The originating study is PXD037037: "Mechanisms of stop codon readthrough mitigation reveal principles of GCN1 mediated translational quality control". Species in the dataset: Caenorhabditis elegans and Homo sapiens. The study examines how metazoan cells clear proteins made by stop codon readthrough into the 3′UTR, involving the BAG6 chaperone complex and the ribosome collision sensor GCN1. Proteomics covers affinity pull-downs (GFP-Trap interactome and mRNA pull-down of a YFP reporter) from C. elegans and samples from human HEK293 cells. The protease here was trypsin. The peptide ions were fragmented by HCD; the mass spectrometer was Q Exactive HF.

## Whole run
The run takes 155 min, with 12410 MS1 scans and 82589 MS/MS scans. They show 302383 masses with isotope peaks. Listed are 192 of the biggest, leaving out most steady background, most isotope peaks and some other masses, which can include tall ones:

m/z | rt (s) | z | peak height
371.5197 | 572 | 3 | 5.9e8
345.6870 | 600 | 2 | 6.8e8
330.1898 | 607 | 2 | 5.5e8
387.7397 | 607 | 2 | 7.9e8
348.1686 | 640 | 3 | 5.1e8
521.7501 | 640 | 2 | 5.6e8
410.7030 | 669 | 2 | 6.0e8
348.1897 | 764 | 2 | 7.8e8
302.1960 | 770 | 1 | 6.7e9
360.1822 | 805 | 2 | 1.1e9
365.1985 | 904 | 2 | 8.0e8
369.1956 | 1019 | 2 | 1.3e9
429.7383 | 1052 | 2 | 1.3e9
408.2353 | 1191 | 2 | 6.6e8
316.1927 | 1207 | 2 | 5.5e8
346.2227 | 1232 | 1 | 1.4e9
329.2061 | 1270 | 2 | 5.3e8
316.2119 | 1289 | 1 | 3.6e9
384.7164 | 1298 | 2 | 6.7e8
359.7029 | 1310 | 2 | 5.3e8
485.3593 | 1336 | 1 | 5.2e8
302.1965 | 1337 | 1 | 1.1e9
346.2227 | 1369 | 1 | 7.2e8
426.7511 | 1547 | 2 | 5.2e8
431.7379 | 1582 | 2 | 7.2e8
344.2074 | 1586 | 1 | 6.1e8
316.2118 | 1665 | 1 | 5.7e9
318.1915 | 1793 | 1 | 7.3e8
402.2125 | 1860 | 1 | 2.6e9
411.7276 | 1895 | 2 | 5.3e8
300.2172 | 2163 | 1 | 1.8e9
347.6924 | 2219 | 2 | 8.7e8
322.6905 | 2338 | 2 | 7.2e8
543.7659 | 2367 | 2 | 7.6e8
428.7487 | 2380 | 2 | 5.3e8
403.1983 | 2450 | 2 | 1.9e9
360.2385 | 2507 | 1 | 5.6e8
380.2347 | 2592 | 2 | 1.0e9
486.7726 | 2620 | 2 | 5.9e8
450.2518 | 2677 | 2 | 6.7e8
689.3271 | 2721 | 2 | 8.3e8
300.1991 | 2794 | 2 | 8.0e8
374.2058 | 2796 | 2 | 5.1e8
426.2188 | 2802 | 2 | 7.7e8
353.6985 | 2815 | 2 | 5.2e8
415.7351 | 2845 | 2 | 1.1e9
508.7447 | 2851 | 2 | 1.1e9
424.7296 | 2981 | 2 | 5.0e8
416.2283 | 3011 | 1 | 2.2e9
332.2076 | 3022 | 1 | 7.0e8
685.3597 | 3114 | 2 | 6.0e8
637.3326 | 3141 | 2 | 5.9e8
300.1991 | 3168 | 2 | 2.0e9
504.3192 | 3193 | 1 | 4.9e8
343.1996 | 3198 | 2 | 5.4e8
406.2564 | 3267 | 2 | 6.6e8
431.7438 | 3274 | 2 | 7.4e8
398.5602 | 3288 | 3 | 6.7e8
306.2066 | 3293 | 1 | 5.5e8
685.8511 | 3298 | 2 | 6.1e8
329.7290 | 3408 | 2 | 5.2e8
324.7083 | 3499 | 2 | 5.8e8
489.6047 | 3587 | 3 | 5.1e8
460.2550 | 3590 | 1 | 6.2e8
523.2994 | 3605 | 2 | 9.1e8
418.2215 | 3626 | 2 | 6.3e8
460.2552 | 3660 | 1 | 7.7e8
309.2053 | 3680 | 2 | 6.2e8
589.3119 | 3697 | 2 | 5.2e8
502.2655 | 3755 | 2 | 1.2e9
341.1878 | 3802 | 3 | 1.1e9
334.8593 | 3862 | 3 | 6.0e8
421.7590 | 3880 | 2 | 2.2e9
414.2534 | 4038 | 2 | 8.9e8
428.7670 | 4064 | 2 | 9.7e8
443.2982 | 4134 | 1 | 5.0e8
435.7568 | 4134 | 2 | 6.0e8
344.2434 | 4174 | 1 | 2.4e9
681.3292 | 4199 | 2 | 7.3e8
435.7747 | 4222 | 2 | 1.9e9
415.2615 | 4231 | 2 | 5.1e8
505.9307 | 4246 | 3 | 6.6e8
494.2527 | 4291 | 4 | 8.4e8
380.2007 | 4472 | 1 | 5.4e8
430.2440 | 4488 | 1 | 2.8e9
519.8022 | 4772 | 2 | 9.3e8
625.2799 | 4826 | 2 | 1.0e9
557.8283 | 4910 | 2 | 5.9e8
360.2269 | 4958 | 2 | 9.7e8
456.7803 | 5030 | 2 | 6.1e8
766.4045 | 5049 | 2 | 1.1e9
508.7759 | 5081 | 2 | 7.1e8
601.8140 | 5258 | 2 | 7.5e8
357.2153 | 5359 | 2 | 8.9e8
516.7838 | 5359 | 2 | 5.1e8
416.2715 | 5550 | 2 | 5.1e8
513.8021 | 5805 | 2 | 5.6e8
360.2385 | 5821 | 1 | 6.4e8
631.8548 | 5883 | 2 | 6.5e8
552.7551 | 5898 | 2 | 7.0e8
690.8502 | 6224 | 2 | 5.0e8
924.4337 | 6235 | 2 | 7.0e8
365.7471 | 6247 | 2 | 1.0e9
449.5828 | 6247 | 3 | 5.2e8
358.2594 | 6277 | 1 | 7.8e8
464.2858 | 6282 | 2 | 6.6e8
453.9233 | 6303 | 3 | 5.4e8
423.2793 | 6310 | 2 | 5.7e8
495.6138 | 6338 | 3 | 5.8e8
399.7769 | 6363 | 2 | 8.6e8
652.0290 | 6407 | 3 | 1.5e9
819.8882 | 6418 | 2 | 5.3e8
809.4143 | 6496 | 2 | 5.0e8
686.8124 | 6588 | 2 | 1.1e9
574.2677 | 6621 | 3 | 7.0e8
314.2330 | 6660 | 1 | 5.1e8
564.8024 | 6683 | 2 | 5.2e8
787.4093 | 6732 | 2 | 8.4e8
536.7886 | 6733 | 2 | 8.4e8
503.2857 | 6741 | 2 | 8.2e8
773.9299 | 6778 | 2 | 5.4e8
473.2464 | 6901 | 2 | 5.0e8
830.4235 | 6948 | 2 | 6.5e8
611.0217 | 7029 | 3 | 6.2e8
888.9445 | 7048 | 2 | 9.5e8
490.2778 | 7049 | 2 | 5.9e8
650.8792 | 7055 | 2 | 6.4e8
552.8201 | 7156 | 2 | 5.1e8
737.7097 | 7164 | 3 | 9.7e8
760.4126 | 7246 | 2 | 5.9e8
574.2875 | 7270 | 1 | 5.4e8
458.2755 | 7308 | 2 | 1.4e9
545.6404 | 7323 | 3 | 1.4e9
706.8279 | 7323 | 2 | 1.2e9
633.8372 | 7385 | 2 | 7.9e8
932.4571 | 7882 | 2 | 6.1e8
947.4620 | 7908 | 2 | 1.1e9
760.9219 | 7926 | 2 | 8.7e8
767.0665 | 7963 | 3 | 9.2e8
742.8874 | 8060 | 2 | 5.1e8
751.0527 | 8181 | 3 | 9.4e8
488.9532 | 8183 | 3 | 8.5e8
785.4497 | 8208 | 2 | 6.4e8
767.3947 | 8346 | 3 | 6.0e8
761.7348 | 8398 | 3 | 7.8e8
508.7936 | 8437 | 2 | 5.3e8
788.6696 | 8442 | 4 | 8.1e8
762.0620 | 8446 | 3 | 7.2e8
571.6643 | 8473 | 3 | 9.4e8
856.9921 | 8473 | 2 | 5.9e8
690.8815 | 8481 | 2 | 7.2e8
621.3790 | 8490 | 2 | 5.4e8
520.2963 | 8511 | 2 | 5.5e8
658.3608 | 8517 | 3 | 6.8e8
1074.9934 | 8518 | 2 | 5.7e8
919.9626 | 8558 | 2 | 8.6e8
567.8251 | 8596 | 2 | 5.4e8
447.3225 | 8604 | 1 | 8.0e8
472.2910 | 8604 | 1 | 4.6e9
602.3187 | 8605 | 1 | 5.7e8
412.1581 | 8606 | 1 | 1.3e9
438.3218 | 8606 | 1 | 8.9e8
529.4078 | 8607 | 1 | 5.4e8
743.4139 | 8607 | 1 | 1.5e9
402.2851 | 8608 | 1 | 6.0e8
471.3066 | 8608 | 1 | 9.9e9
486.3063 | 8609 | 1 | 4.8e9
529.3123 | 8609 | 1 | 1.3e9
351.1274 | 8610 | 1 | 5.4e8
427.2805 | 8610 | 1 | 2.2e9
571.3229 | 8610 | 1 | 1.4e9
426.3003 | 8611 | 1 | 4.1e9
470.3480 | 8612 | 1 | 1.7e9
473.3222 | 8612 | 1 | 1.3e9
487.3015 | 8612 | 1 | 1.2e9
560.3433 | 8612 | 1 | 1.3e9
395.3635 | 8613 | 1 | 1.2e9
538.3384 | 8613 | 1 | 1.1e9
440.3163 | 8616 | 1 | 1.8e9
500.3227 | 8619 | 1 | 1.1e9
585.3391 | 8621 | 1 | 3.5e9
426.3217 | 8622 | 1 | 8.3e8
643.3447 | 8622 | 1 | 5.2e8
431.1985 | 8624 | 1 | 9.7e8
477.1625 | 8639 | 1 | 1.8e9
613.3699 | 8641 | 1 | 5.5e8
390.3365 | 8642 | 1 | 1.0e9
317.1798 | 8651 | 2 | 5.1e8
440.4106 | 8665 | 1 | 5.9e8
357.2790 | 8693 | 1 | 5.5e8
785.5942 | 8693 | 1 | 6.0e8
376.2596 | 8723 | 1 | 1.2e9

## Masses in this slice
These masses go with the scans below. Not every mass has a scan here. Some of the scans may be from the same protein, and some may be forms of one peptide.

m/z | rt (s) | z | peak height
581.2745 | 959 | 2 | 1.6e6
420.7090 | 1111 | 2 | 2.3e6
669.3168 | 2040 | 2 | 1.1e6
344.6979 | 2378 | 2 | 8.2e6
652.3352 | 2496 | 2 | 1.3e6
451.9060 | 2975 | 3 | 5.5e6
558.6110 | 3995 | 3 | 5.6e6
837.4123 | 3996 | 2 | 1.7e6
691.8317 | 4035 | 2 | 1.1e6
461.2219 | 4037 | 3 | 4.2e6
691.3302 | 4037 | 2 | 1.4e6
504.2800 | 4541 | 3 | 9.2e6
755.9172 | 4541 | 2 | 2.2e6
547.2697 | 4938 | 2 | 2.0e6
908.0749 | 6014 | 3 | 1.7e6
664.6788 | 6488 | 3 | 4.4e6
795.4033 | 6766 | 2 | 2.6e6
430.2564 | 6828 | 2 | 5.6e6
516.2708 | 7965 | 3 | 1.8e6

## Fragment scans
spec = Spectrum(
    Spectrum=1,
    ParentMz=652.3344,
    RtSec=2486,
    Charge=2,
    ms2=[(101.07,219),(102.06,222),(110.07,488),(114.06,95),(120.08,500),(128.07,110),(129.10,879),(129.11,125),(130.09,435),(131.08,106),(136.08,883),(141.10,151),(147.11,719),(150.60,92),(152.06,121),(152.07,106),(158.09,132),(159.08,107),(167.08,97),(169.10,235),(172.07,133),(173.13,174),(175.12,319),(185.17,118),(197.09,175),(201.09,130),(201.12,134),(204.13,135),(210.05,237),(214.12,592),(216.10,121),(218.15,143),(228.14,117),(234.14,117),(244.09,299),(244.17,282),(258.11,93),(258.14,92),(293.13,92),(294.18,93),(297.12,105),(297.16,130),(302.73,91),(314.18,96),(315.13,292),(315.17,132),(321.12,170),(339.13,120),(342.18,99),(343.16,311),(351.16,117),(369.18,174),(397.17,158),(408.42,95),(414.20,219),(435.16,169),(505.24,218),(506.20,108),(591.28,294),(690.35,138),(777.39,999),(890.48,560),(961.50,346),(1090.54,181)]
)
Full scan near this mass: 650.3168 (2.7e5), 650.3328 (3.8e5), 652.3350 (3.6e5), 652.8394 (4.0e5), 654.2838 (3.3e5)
Plausible peptides:
  VNEAISVQNSSR (prob. 99%)
Protein: Myosin IA (hum-5, G5ECZ0)
Explained peaks:
m/z 175.12: y1+
m/z 591.28: y5+
m/z 690.35: y6+
m/z 777.39: y7+
m/z 890.48: y8+
m/z 961.50: y9+
m/z 1090.54: y10+
m/z 214.12: b2+
m/z 343.16: b3+
m/z 414.20: b4+
m/z 158.09: y1-NH3+
m/z 197.09: b2-NH3+
m/z 397.17: b4-NH3+
m/z 315.17: a3+
m/z 297.12: int(NEA-H2O)
m/z 315.13: int(NEA)
m/z 342.18: int(VQN)
m/z 101.07: Imm-Q
m/z 102.06: Imm-E
m/z 129.11: Imm-R

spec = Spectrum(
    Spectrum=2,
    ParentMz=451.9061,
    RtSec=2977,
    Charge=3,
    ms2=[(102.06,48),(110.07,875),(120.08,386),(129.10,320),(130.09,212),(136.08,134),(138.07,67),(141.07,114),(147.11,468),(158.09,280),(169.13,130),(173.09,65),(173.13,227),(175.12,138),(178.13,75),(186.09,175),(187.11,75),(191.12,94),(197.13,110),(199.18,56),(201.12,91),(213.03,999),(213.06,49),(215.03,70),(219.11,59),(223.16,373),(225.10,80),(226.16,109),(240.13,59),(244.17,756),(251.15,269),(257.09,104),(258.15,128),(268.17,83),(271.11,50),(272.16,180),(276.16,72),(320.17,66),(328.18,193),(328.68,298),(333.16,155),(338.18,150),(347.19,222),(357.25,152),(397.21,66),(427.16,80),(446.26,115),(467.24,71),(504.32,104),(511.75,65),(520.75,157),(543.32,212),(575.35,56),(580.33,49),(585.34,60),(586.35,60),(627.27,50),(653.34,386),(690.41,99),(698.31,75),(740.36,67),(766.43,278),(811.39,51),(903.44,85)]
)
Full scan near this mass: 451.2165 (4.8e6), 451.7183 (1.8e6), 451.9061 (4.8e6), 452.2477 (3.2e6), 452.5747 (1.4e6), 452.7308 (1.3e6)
Plausible peptides:
  LSLHSSDAPVAEK (prob. 99%)
Protein: Eukaryotic translation initiation factor 4E-1 (ife-1, O45551)
Explained peaks:
m/z 147.11: y1+
m/z 276.16: y2+
m/z 347.19: y3+
m/z 446.26: y4+
m/z 543.32: y5+
m/z 272.16: y5++
m/z 903.44: y9+
m/z 520.75: y10++
m/z 201.12: b2+
m/z 740.36: b7+
m/z 129.10: y1-H2O+
m/z 130.09: y1-NH3+
m/z 258.15: y2-H2O+
m/z 511.75: y10-H2O++
m/z 173.13: a2+
m/z 268.17: int(APV)
m/z 320.17: int(SLH-H2O)
m/z 338.18: int(SLH)
m/z 397.21: int(PVAE)
m/z 427.16: int(HSSD)
m/z 102.06: Imm-E
m/z 110.07: Imm-H

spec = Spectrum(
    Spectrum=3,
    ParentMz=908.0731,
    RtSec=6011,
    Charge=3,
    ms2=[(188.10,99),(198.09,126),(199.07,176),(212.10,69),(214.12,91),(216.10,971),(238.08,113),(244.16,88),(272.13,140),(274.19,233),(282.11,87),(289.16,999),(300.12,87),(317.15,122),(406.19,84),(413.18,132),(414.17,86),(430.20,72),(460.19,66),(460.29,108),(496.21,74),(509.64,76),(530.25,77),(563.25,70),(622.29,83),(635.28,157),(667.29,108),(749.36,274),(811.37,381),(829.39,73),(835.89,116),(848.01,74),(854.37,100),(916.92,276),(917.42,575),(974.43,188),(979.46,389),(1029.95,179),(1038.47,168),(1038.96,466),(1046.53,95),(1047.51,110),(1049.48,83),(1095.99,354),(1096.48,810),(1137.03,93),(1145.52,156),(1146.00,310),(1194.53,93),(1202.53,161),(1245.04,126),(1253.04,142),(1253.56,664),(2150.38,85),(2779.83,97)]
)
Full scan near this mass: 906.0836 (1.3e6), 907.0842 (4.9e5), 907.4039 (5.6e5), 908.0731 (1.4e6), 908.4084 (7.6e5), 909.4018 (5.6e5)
Plausible peptides:
  SQTNVDQDYGDRFSQPAPYFDNR at M+2 (prob. 98%)
Protein: RNA-binding protein 6 (CELE_F53B3.6, Q20711)
Explained peaks:
m/z 289.16: y2+
m/z 811.37: y6+
m/z 406.19: y6++
m/z 979.46: y8+
m/z 749.36: y12++
m/z 916.92: y15++
m/z 974.43: y16++
m/z 1038.47: y17++
m/z 1095.99: y18++
m/z 1145.52: y19++
m/z 1202.53: y20++
m/z 1253.04: y21++
m/z 216.10: b2+
m/z 317.15: b3+
m/z 530.25: b5+
m/z 272.13: y2-NH3+
m/z 1029.95: y17-NH3++
m/z 198.09: b2-H2O+
m/z 199.07: b2-NH3+
m/z 300.12: b3-NH3+
m/z 413.18: b4-H2O+
m/z 414.17: b4-NH3+
m/z 188.10: a2+
m/z 214.12: int(NV)
m/z 917.42: y15++ isotope
m/z 1096.48: y18++ isotope

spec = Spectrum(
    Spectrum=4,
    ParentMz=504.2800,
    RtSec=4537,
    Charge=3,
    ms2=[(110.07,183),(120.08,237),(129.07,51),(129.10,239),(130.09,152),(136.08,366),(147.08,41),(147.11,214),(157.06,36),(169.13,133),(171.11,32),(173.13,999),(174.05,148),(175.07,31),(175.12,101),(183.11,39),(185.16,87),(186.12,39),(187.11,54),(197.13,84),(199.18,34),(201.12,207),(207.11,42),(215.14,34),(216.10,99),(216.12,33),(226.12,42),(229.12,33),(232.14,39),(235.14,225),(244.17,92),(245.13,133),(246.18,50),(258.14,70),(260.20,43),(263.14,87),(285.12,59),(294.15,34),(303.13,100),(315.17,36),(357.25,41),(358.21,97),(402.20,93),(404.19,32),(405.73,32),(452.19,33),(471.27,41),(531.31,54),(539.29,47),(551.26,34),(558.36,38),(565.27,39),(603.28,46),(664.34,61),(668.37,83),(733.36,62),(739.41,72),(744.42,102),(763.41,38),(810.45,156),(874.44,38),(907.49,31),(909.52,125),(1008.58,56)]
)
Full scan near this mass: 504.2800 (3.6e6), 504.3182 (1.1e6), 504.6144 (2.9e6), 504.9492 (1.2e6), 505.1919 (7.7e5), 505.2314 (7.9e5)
Plausible peptides:
  SLSSQVVAAHGDIVK (prob. 99%)
Protein: Myosin IA (hum-5, G5ECZ0)
Explained peaks:
m/z 147.11: y1+
m/z 246.18: y2+
m/z 531.31: y5+
m/z 668.37: y6+
m/z 739.41: y7+
m/z 810.45: y8+
m/z 405.73: y8++
m/z 909.52: y9+
m/z 1008.58: y10+
m/z 201.12: b2+
m/z 129.10: y1-H2O+
m/z 130.09: y1-NH3+
m/z 183.11: b2-H2O+
m/z 173.13: a2+
m/z 285.12: int(SSQ-H2O)
m/z 303.13: int(SSQ)
m/z 315.17: int(SQV)
m/z 402.20: int(SSQV)
m/z 110.07: Imm-H

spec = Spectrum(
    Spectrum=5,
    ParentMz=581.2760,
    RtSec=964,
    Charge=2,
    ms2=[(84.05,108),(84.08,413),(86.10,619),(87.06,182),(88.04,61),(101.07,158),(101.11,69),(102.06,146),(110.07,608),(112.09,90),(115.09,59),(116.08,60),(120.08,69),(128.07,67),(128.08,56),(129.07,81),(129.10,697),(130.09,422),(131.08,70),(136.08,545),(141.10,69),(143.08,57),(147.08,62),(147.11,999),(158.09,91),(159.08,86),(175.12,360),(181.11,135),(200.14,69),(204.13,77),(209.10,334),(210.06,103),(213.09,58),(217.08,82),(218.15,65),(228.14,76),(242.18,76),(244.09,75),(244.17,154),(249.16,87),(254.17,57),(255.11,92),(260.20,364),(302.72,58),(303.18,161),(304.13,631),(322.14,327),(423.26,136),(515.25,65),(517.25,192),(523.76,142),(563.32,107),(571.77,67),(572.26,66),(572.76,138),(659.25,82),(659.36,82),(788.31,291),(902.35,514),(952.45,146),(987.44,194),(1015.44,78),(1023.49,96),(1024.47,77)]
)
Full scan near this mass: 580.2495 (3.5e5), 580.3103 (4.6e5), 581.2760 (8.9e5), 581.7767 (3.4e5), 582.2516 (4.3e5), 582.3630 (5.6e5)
Plausible peptides: not identified

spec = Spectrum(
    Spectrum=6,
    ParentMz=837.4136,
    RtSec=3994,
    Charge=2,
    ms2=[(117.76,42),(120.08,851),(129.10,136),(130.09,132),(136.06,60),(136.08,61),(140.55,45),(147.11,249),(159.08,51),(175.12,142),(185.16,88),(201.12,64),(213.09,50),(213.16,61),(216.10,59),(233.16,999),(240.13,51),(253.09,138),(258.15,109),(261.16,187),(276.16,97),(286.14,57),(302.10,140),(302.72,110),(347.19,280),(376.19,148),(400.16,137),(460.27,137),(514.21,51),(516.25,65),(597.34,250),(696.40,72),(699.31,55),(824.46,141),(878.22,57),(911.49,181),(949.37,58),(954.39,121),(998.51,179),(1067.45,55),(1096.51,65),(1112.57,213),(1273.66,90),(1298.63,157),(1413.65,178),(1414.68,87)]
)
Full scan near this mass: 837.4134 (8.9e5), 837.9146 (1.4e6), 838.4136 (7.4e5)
Plausible peptides:
  FIDGENSSGAVHIAEK (prob. 99%)
Protein: Myosin IA (hum-5, G5ECZ0)
Explained peaks:
m/z 147.11: y1+
m/z 276.16: y2+
m/z 347.19: y3+
m/z 460.27: y4+
m/z 597.34: y5+
m/z 696.40: y6+
m/z 824.46: y8+
m/z 911.49: y9+
m/z 998.51: y10+
m/z 1112.57: y11+
m/z 1298.63: y13+
m/z 1413.65: y14+
m/z 261.16: b2+
m/z 376.19: b3+
m/z 129.10: y1-H2O+
m/z 130.09: y1-NH3+
m/z 258.15: y2-H2O+
m/z 233.16: a2+
m/z 216.10: int(SGA)
m/z 286.14: int(IDG)
m/z 302.10: int(DGE)
m/z 120.08: Imm-F

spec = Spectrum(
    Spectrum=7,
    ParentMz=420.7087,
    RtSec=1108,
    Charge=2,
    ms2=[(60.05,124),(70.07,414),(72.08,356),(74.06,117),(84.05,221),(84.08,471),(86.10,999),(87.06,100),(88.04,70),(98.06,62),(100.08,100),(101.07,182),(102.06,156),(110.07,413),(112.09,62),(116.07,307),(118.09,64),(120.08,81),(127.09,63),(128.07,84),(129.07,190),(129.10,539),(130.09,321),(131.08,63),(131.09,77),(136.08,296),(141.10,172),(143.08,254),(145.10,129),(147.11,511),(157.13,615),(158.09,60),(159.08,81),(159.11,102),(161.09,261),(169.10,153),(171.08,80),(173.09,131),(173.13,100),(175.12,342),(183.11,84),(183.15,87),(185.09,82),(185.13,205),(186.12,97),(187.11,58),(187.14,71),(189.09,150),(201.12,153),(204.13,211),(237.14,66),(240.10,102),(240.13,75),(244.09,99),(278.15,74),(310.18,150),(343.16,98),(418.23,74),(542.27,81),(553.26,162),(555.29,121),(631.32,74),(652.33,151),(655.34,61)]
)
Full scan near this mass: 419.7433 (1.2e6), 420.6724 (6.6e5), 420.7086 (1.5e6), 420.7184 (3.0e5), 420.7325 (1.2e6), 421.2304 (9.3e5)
Plausible peptides:
  STVDQYK (prob. 98%)
Protein: Myosin IA (hum-5, G5ECZ0)
Explained peaks:
m/z 147.11: y1+
m/z 310.18: y2+
m/z 553.26: y4+
m/z 652.33: y5+
m/z 189.09: b2+
m/z 129.10: y1-H2O+
m/z 130.09: y1-NH3+
m/z 171.08: b2-H2O+
m/z 60.05: a1+
m/z 161.09: a2+
m/z 343.16: int(VDQ)
m/z 72.08: Imm-V
m/z 74.06: Imm-T
m/z 84.05: Imm-Q-NH3
m/z 84.08: Imm-K-NH3
m/z 88.04: Imm-D
m/z 101.07: Imm-Q
m/z 136.08: Imm-Y

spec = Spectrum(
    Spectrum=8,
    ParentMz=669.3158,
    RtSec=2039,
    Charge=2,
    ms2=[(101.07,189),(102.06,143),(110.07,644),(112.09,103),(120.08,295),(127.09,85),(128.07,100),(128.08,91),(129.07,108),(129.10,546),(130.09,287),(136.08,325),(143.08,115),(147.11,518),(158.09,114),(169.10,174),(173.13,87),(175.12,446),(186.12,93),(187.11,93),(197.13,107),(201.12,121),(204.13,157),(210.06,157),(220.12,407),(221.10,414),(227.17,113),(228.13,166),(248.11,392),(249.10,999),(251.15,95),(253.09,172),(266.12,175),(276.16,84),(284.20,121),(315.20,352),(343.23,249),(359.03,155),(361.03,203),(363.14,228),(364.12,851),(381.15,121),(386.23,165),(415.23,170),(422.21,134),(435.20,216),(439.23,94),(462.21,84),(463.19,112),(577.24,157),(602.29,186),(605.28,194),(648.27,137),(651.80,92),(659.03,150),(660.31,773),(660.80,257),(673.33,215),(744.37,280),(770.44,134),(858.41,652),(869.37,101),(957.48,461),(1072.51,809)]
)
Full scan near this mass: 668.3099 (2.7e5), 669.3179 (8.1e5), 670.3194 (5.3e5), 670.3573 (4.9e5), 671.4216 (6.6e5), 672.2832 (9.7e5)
Plausible peptides:
  QHDVNAAYYTR (prob. 99%)
Protein: Myosin IA (hum-5, G5ECZ0)
Explained peaks:
m/z 175.12: y1+
m/z 276.16: y2+
m/z 439.23: y3+
m/z 602.29: y4+
m/z 673.33: y5+
m/z 744.37: y6+
m/z 858.41: y7+
m/z 957.48: y8+
m/z 1072.51: y9+
m/z 605.28: y10++
m/z 266.12: b2+
m/z 381.15: b3+
m/z 158.09: y1-NH3+
m/z 422.21: y3-NH3+
m/z 248.11: b2-H2O+
m/z 249.10: b2-NH3+
m/z 363.14: b3-H2O+
m/z 364.12: b3-NH3+
m/z 462.21: b4-H2O+
m/z 463.19: b4-NH3+
m/z 577.24: b5-NH3+
m/z 648.27: b6-NH3+
m/z 101.07: a1+
m/z 660.31: p-H2O++
m/z 660.80: p-NH3++
m/z 143.08: int(AA)
m/z 253.09: int(HD)
m/z 110.07: Imm-H
m/z 112.09: Imm-R-NH3
m/z 136.08: Imm-Y

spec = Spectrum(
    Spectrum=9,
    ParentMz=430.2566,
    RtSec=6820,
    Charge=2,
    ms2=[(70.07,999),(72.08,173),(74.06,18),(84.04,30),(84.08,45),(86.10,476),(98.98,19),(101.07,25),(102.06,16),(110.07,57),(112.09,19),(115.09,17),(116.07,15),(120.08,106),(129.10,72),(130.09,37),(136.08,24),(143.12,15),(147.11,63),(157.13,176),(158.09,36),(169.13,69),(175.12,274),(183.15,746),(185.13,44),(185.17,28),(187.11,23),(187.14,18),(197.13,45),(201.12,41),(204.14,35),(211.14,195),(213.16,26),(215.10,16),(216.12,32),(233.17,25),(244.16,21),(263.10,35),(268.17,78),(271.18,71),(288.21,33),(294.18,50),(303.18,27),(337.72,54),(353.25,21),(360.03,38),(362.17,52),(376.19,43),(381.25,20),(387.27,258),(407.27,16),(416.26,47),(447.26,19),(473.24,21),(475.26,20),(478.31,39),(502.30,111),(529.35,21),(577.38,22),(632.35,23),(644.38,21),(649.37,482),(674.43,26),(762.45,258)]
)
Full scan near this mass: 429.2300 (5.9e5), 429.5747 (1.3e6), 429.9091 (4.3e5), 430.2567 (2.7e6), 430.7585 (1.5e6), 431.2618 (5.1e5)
Plausible peptides:
  PLFDVIR (prob. 99%)
Protein: Eukaryotic translation initiation factor 4E-1 (ife-1, O45551)
Explained peaks:
m/z 175.12: y1+
m/z 288.21: y2+
m/z 387.27: y3+
m/z 502.30: y4+
m/z 649.37: y5+
m/z 762.45: y6+
m/z 211.14: b2+
m/z 473.24: b4+
m/z 158.09: y1-NH3+
m/z 271.18: y2-NH3+
m/z 632.35: y5-NH3+
m/z 183.15: a2+
m/z 185.17: int(VI-CO)
m/z 187.11: int(DV-CO)
m/z 213.16: int(VI)
m/z 215.10: int(DV)
m/z 263.10: int(FD)
m/z 362.17: int(FDV)
m/z 376.19: int(LFD)
m/z 475.26: int(LFDV)
m/z 70.07: Imm-P
m/z 72.08: Imm-V
m/z 86.10: Imm-L/I
m/z 112.09: Imm-R-NH3
m/z 120.08: Imm-F

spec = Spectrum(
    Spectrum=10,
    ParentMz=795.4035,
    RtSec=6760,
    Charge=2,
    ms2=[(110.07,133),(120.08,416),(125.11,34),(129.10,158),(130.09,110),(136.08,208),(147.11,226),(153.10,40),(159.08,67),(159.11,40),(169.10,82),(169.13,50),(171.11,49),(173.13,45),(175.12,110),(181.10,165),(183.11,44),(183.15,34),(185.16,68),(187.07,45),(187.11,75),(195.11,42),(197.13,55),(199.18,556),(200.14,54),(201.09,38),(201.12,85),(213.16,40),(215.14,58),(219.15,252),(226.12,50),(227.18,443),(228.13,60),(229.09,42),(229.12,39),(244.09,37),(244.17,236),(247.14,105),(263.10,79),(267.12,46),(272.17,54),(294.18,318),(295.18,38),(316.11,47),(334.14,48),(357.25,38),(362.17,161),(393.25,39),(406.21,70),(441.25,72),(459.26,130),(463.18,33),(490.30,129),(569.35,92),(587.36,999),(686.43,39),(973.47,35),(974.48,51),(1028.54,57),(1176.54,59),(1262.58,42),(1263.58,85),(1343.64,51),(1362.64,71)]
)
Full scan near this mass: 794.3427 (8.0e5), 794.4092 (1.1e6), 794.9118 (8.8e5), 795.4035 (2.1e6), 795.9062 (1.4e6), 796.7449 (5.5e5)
Plausible peptides:
  VFDAENNNVPPVFK (prob. 99%)
Protein: Myosin IA (hum-5, G5ECZ0)
Explained peaks:
m/z 147.11: y1+
m/z 294.18: y2+
m/z 393.25: y3+
m/z 490.30: y4+
m/z 587.36: y5+
m/z 686.43: y6+
m/z 1343.64: y12+
m/z 247.14: b2+
m/z 362.17: b3+
m/z 129.10: y1-H2O+
m/z 130.09: y1-NH3+
m/z 219.15: a2+
m/z 316.11: int(DAE)
m/z 334.14: int(FDA)
m/z 441.25: int(PPVF)
m/z 463.18: int(FDAE)
m/z 120.08: Imm-F

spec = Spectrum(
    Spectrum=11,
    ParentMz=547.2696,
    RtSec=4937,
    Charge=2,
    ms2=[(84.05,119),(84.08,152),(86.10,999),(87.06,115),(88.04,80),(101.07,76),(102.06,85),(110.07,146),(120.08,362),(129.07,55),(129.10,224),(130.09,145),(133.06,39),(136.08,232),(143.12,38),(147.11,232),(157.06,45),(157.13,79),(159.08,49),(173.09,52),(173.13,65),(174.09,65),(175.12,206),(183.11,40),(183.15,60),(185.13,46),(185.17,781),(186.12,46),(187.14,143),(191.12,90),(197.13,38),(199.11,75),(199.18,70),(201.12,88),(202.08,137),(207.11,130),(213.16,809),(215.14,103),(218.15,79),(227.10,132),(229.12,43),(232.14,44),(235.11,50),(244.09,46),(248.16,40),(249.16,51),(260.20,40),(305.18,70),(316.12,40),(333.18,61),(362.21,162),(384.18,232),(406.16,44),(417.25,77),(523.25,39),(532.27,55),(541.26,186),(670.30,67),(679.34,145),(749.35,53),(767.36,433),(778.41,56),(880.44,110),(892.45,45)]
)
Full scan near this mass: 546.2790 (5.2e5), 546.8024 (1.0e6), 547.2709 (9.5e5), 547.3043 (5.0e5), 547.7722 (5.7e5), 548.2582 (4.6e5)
Plausible peptides:
  NSNVFDLER (prob. 99%)
Protein: Myosin IA (hum-5, G5ECZ0)
Explained peaks:
m/z 175.12: y1+
m/z 417.25: y3+
m/z 532.27: y4+
m/z 679.34: y5+
m/z 778.41: y6+
m/z 892.45: y7+
m/z 202.08: b2+
m/z 316.12: b3+
m/z 87.06: a1+
m/z 174.09: a2+
m/z 84.05: Imm-E-H2O
m/z 86.10: Imm-L/I
m/z 88.04: Imm-D
m/z 102.06: Imm-E
m/z 120.08: Imm-F

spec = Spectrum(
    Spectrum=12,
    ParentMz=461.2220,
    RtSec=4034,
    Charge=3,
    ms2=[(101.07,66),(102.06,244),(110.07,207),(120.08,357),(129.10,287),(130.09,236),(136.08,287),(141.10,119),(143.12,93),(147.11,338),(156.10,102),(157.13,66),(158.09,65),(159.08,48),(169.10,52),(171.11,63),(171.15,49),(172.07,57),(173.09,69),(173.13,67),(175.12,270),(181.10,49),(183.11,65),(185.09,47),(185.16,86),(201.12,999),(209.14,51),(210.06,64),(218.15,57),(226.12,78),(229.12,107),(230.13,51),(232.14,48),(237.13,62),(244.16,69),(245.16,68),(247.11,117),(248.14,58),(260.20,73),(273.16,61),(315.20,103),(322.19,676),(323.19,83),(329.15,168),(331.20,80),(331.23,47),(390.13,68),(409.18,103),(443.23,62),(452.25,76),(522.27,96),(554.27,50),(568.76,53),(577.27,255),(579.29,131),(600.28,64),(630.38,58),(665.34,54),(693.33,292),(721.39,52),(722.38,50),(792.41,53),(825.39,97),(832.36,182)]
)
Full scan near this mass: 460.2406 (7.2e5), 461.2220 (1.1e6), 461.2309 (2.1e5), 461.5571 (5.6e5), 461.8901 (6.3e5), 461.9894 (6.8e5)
Plausible peptides:
  DIGRDPQYDFR (prob. 98%)
Protein: RNA-binding protein 6 (CELE_F53B3.6, Q20711)
Explained peaks:
m/z 175.12: y1+
m/z 322.19: y2+
m/z 600.28: y4+
m/z 825.39: y6+
m/z 577.27: y9++
m/z 229.12: b2+
m/z 158.09: y1-NH3+
m/z 568.76: y9-NH3++
m/z 201.12: a2+
m/z 329.15: int(GRD)
m/z 101.07: Imm-Q
m/z 120.08: Imm-F
m/z 136.08: Imm-Y

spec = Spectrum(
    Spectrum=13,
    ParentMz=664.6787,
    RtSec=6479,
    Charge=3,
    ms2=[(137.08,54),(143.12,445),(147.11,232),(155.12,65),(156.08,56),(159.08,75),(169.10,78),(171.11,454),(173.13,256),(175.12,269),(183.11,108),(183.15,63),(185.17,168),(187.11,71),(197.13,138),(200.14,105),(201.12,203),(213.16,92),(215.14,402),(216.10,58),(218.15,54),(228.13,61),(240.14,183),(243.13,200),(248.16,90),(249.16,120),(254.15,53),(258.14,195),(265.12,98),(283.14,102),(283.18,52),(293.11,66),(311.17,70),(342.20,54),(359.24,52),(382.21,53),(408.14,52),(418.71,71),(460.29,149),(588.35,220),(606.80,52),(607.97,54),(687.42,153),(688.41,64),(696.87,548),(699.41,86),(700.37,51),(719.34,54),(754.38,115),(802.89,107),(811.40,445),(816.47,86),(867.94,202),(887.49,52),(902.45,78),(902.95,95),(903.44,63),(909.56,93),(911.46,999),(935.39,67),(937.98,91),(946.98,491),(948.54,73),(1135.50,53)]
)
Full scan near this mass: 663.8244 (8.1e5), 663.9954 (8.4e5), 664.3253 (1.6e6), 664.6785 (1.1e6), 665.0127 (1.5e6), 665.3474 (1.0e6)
Plausible peptides:
  VASINDSRDFAEVQTALR (prob. 99%)
Protein: Myosin IA (hum-5, G5ECZ0)
Explained peaks:
m/z 175.12: y1+
m/z 359.24: y3+
m/z 460.29: y4+
m/z 588.35: y5+
m/z 687.42: y6+
m/z 816.47: y7+
m/z 887.49: y8+
m/z 696.87: y12++
m/z 754.38: y13++
m/z 811.40: y14++
m/z 867.94: y15++
m/z 911.46: y16++
m/z 607.97: y16+++
m/z 946.98: y17++
m/z 171.11: b2+
m/z 258.14: b3+
m/z 802.89: y14-NH3++
m/z 902.45: y16-H2O++
m/z 902.95: y16-NH3++
m/z 937.98: y17-H2O++
m/z 240.14: b3-H2O+
m/z 143.12: a2+
m/z 159.08: int(AS)
m/z 173.13: int(SI-CO)
m/z 183.11: int(SI-H2O)
m/z 200.14: int(IN-CO)
m/z 201.12: int(SI)
m/z 228.13: int(IN)

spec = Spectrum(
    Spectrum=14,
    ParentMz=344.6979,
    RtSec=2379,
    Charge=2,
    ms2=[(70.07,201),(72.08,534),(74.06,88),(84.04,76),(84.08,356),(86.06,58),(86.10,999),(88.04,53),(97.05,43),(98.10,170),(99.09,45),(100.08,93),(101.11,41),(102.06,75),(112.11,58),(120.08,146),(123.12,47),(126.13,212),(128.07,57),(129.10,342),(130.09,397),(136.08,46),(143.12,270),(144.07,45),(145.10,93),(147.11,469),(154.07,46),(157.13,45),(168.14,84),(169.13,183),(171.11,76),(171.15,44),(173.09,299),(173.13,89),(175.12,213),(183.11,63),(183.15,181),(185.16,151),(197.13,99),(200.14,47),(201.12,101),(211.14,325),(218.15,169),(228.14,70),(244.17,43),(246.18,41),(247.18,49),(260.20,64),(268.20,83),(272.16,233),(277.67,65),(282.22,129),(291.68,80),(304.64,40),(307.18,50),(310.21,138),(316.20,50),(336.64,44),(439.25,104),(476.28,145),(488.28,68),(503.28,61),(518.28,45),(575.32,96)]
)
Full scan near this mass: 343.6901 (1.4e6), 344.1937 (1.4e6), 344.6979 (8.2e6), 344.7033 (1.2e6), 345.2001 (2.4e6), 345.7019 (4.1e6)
Plausible peptides: unknown

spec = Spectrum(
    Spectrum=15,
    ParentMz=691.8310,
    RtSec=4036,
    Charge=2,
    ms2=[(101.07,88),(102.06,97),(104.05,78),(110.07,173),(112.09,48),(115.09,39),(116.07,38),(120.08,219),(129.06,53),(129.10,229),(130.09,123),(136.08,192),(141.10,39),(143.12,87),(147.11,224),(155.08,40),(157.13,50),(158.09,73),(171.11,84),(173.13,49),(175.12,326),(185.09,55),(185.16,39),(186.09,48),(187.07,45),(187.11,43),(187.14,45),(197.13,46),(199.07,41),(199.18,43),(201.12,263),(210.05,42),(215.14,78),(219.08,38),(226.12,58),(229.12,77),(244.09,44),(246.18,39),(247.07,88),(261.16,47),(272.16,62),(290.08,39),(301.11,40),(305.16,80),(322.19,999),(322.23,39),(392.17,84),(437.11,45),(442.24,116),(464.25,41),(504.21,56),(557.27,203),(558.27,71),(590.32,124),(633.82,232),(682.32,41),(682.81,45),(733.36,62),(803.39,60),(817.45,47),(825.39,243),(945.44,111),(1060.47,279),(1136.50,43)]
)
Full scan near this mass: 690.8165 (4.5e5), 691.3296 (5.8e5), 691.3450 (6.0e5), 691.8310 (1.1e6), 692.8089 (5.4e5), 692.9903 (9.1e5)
Plausible peptides:
  DIGRDPQYDFR at M+1 (prob. 99%)
Protein: RNA-binding protein 6 (CELE_F53B3.6, Q20711)
Explained peaks:
m/z 175.12: y1+
m/z 322.19: y2+
m/z 825.39: y6+
m/z 633.82: y10++
m/z 229.12: b2+
m/z 442.24: b4+
m/z 557.27: b5+
m/z 945.44: b8+
m/z 1060.47: b9+
m/z 158.09: y1-NH3+
m/z 305.16: y2-NH3+
m/z 201.12: a2+
m/z 682.81: p-NH3++
m/z 143.12: int(IG-CO)
m/z 171.11: int(IG)
m/z 226.12: int(PQ)
m/z 504.21: int(DPQY)
m/z 101.07: Imm-Q
m/z 112.09: Imm-R-NH3
m/z 120.08: Imm-F
m/z 136.08: Imm-Y

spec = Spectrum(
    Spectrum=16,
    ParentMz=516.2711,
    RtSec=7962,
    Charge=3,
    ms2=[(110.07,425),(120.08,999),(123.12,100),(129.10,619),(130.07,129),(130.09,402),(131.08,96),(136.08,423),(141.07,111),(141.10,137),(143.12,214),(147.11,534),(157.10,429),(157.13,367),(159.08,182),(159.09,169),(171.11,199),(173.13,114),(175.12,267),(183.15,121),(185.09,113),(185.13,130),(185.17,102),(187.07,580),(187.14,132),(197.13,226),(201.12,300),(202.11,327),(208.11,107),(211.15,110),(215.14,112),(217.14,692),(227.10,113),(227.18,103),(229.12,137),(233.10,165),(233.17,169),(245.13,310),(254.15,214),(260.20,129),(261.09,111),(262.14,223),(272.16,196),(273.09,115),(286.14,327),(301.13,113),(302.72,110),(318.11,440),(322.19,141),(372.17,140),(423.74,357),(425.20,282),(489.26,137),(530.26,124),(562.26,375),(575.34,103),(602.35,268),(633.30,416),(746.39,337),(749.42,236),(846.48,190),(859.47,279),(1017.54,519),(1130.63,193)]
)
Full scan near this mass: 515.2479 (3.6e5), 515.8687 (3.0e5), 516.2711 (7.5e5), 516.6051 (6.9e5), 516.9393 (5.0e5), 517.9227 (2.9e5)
Plausible peptides:
  VGEMIGTLLAHYDK (prob. 99%)
Protein: Myosin IA (hum-5, G5ECZ0)
Explained peaks:
m/z 147.11: y1+
m/z 262.14: y2+
m/z 425.20: y3+
m/z 562.26: y4+
m/z 633.30: y5+
m/z 746.39: y6+
m/z 859.47: y7+
m/z 1017.54: y9+
m/z 1130.63: y10+
m/z 157.10: b2+
m/z 286.14: b3+
m/z 530.26: b5+
m/z 130.09: y1-NH3+
m/z 129.10: a2+
m/z 318.11: int(GEM)
m/z 322.19: int(LAH)
m/z 372.17: int(AHY)
m/z 110.07: Imm-H
m/z 136.08: Imm-Y

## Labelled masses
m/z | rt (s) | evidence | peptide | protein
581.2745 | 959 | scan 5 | no label | -
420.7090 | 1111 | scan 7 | STVDQYK | hum-5
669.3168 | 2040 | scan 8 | QHDVNAAYYTR | hum-5
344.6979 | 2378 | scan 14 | no label | -
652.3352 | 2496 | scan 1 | VNEAISVQNSSR | hum-5
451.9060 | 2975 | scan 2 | LSLHSSDAPVAEK | ife-1
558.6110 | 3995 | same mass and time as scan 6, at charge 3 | FIDGENSSGAVHIAEK | hum-5
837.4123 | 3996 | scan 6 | FIDGENSSGAVHIAEK | hum-5
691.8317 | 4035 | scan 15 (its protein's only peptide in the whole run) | DIGRDPQYDFR at M+1 | RNA-binding protein 6 (Q20711) (rests on one peptide)
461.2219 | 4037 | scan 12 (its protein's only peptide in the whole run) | DIGRDPQYDFR | RNA-binding protein 6 (Q20711) (rests on one peptide)
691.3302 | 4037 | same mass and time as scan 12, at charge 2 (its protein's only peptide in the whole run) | DIGRDPQYDFR | RNA-binding protein 6 (Q20711) (rests on one peptide)
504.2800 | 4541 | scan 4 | SLSSQVVAAHGDIVK | hum-5
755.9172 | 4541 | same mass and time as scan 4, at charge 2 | SLSSQVVAAHGDIVK | hum-5
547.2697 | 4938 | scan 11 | NSNVFDLER | hum-5
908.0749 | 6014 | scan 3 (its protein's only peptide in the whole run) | SQTNVDQDYGDRFSQPAPYFDNR at M+2 | RNA-binding protein 6 (Q20711) (rests on one peptide)
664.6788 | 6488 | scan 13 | VASINDSRDFAEVQTALR | hum-5
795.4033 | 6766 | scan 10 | VFDAENNNVPPVFK | hum-5
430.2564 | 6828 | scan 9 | PLFDVIR | ife-1
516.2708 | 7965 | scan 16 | VGEMIGTLLAHYDK | hum-5

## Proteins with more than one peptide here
- Scans 1, 4, 6, 7, 8, 10, 11, 13 and 16: 9 peptides of Myosin IA (hum-5, G5ECZ0). These scans cover residues 63-69, 241-258, 286-301, 321-335, 337-347, 366-377, 601-609, 946-959 and 986-999 of its 1017 residues.
- Scans 2 and 9: 2 peptides of Eukaryotic translation initiation factor 4E-1 (ife-1, O45551). These scans cover residues 172-178 and 197-209 of its 212 residues.
- Scans 3, 12 and 15: 2 peptides of RNA-binding protein 6 (CELE_F53B3.6, Q20711). These scans cover residues 54-76 and 117-127 of its 321 residues.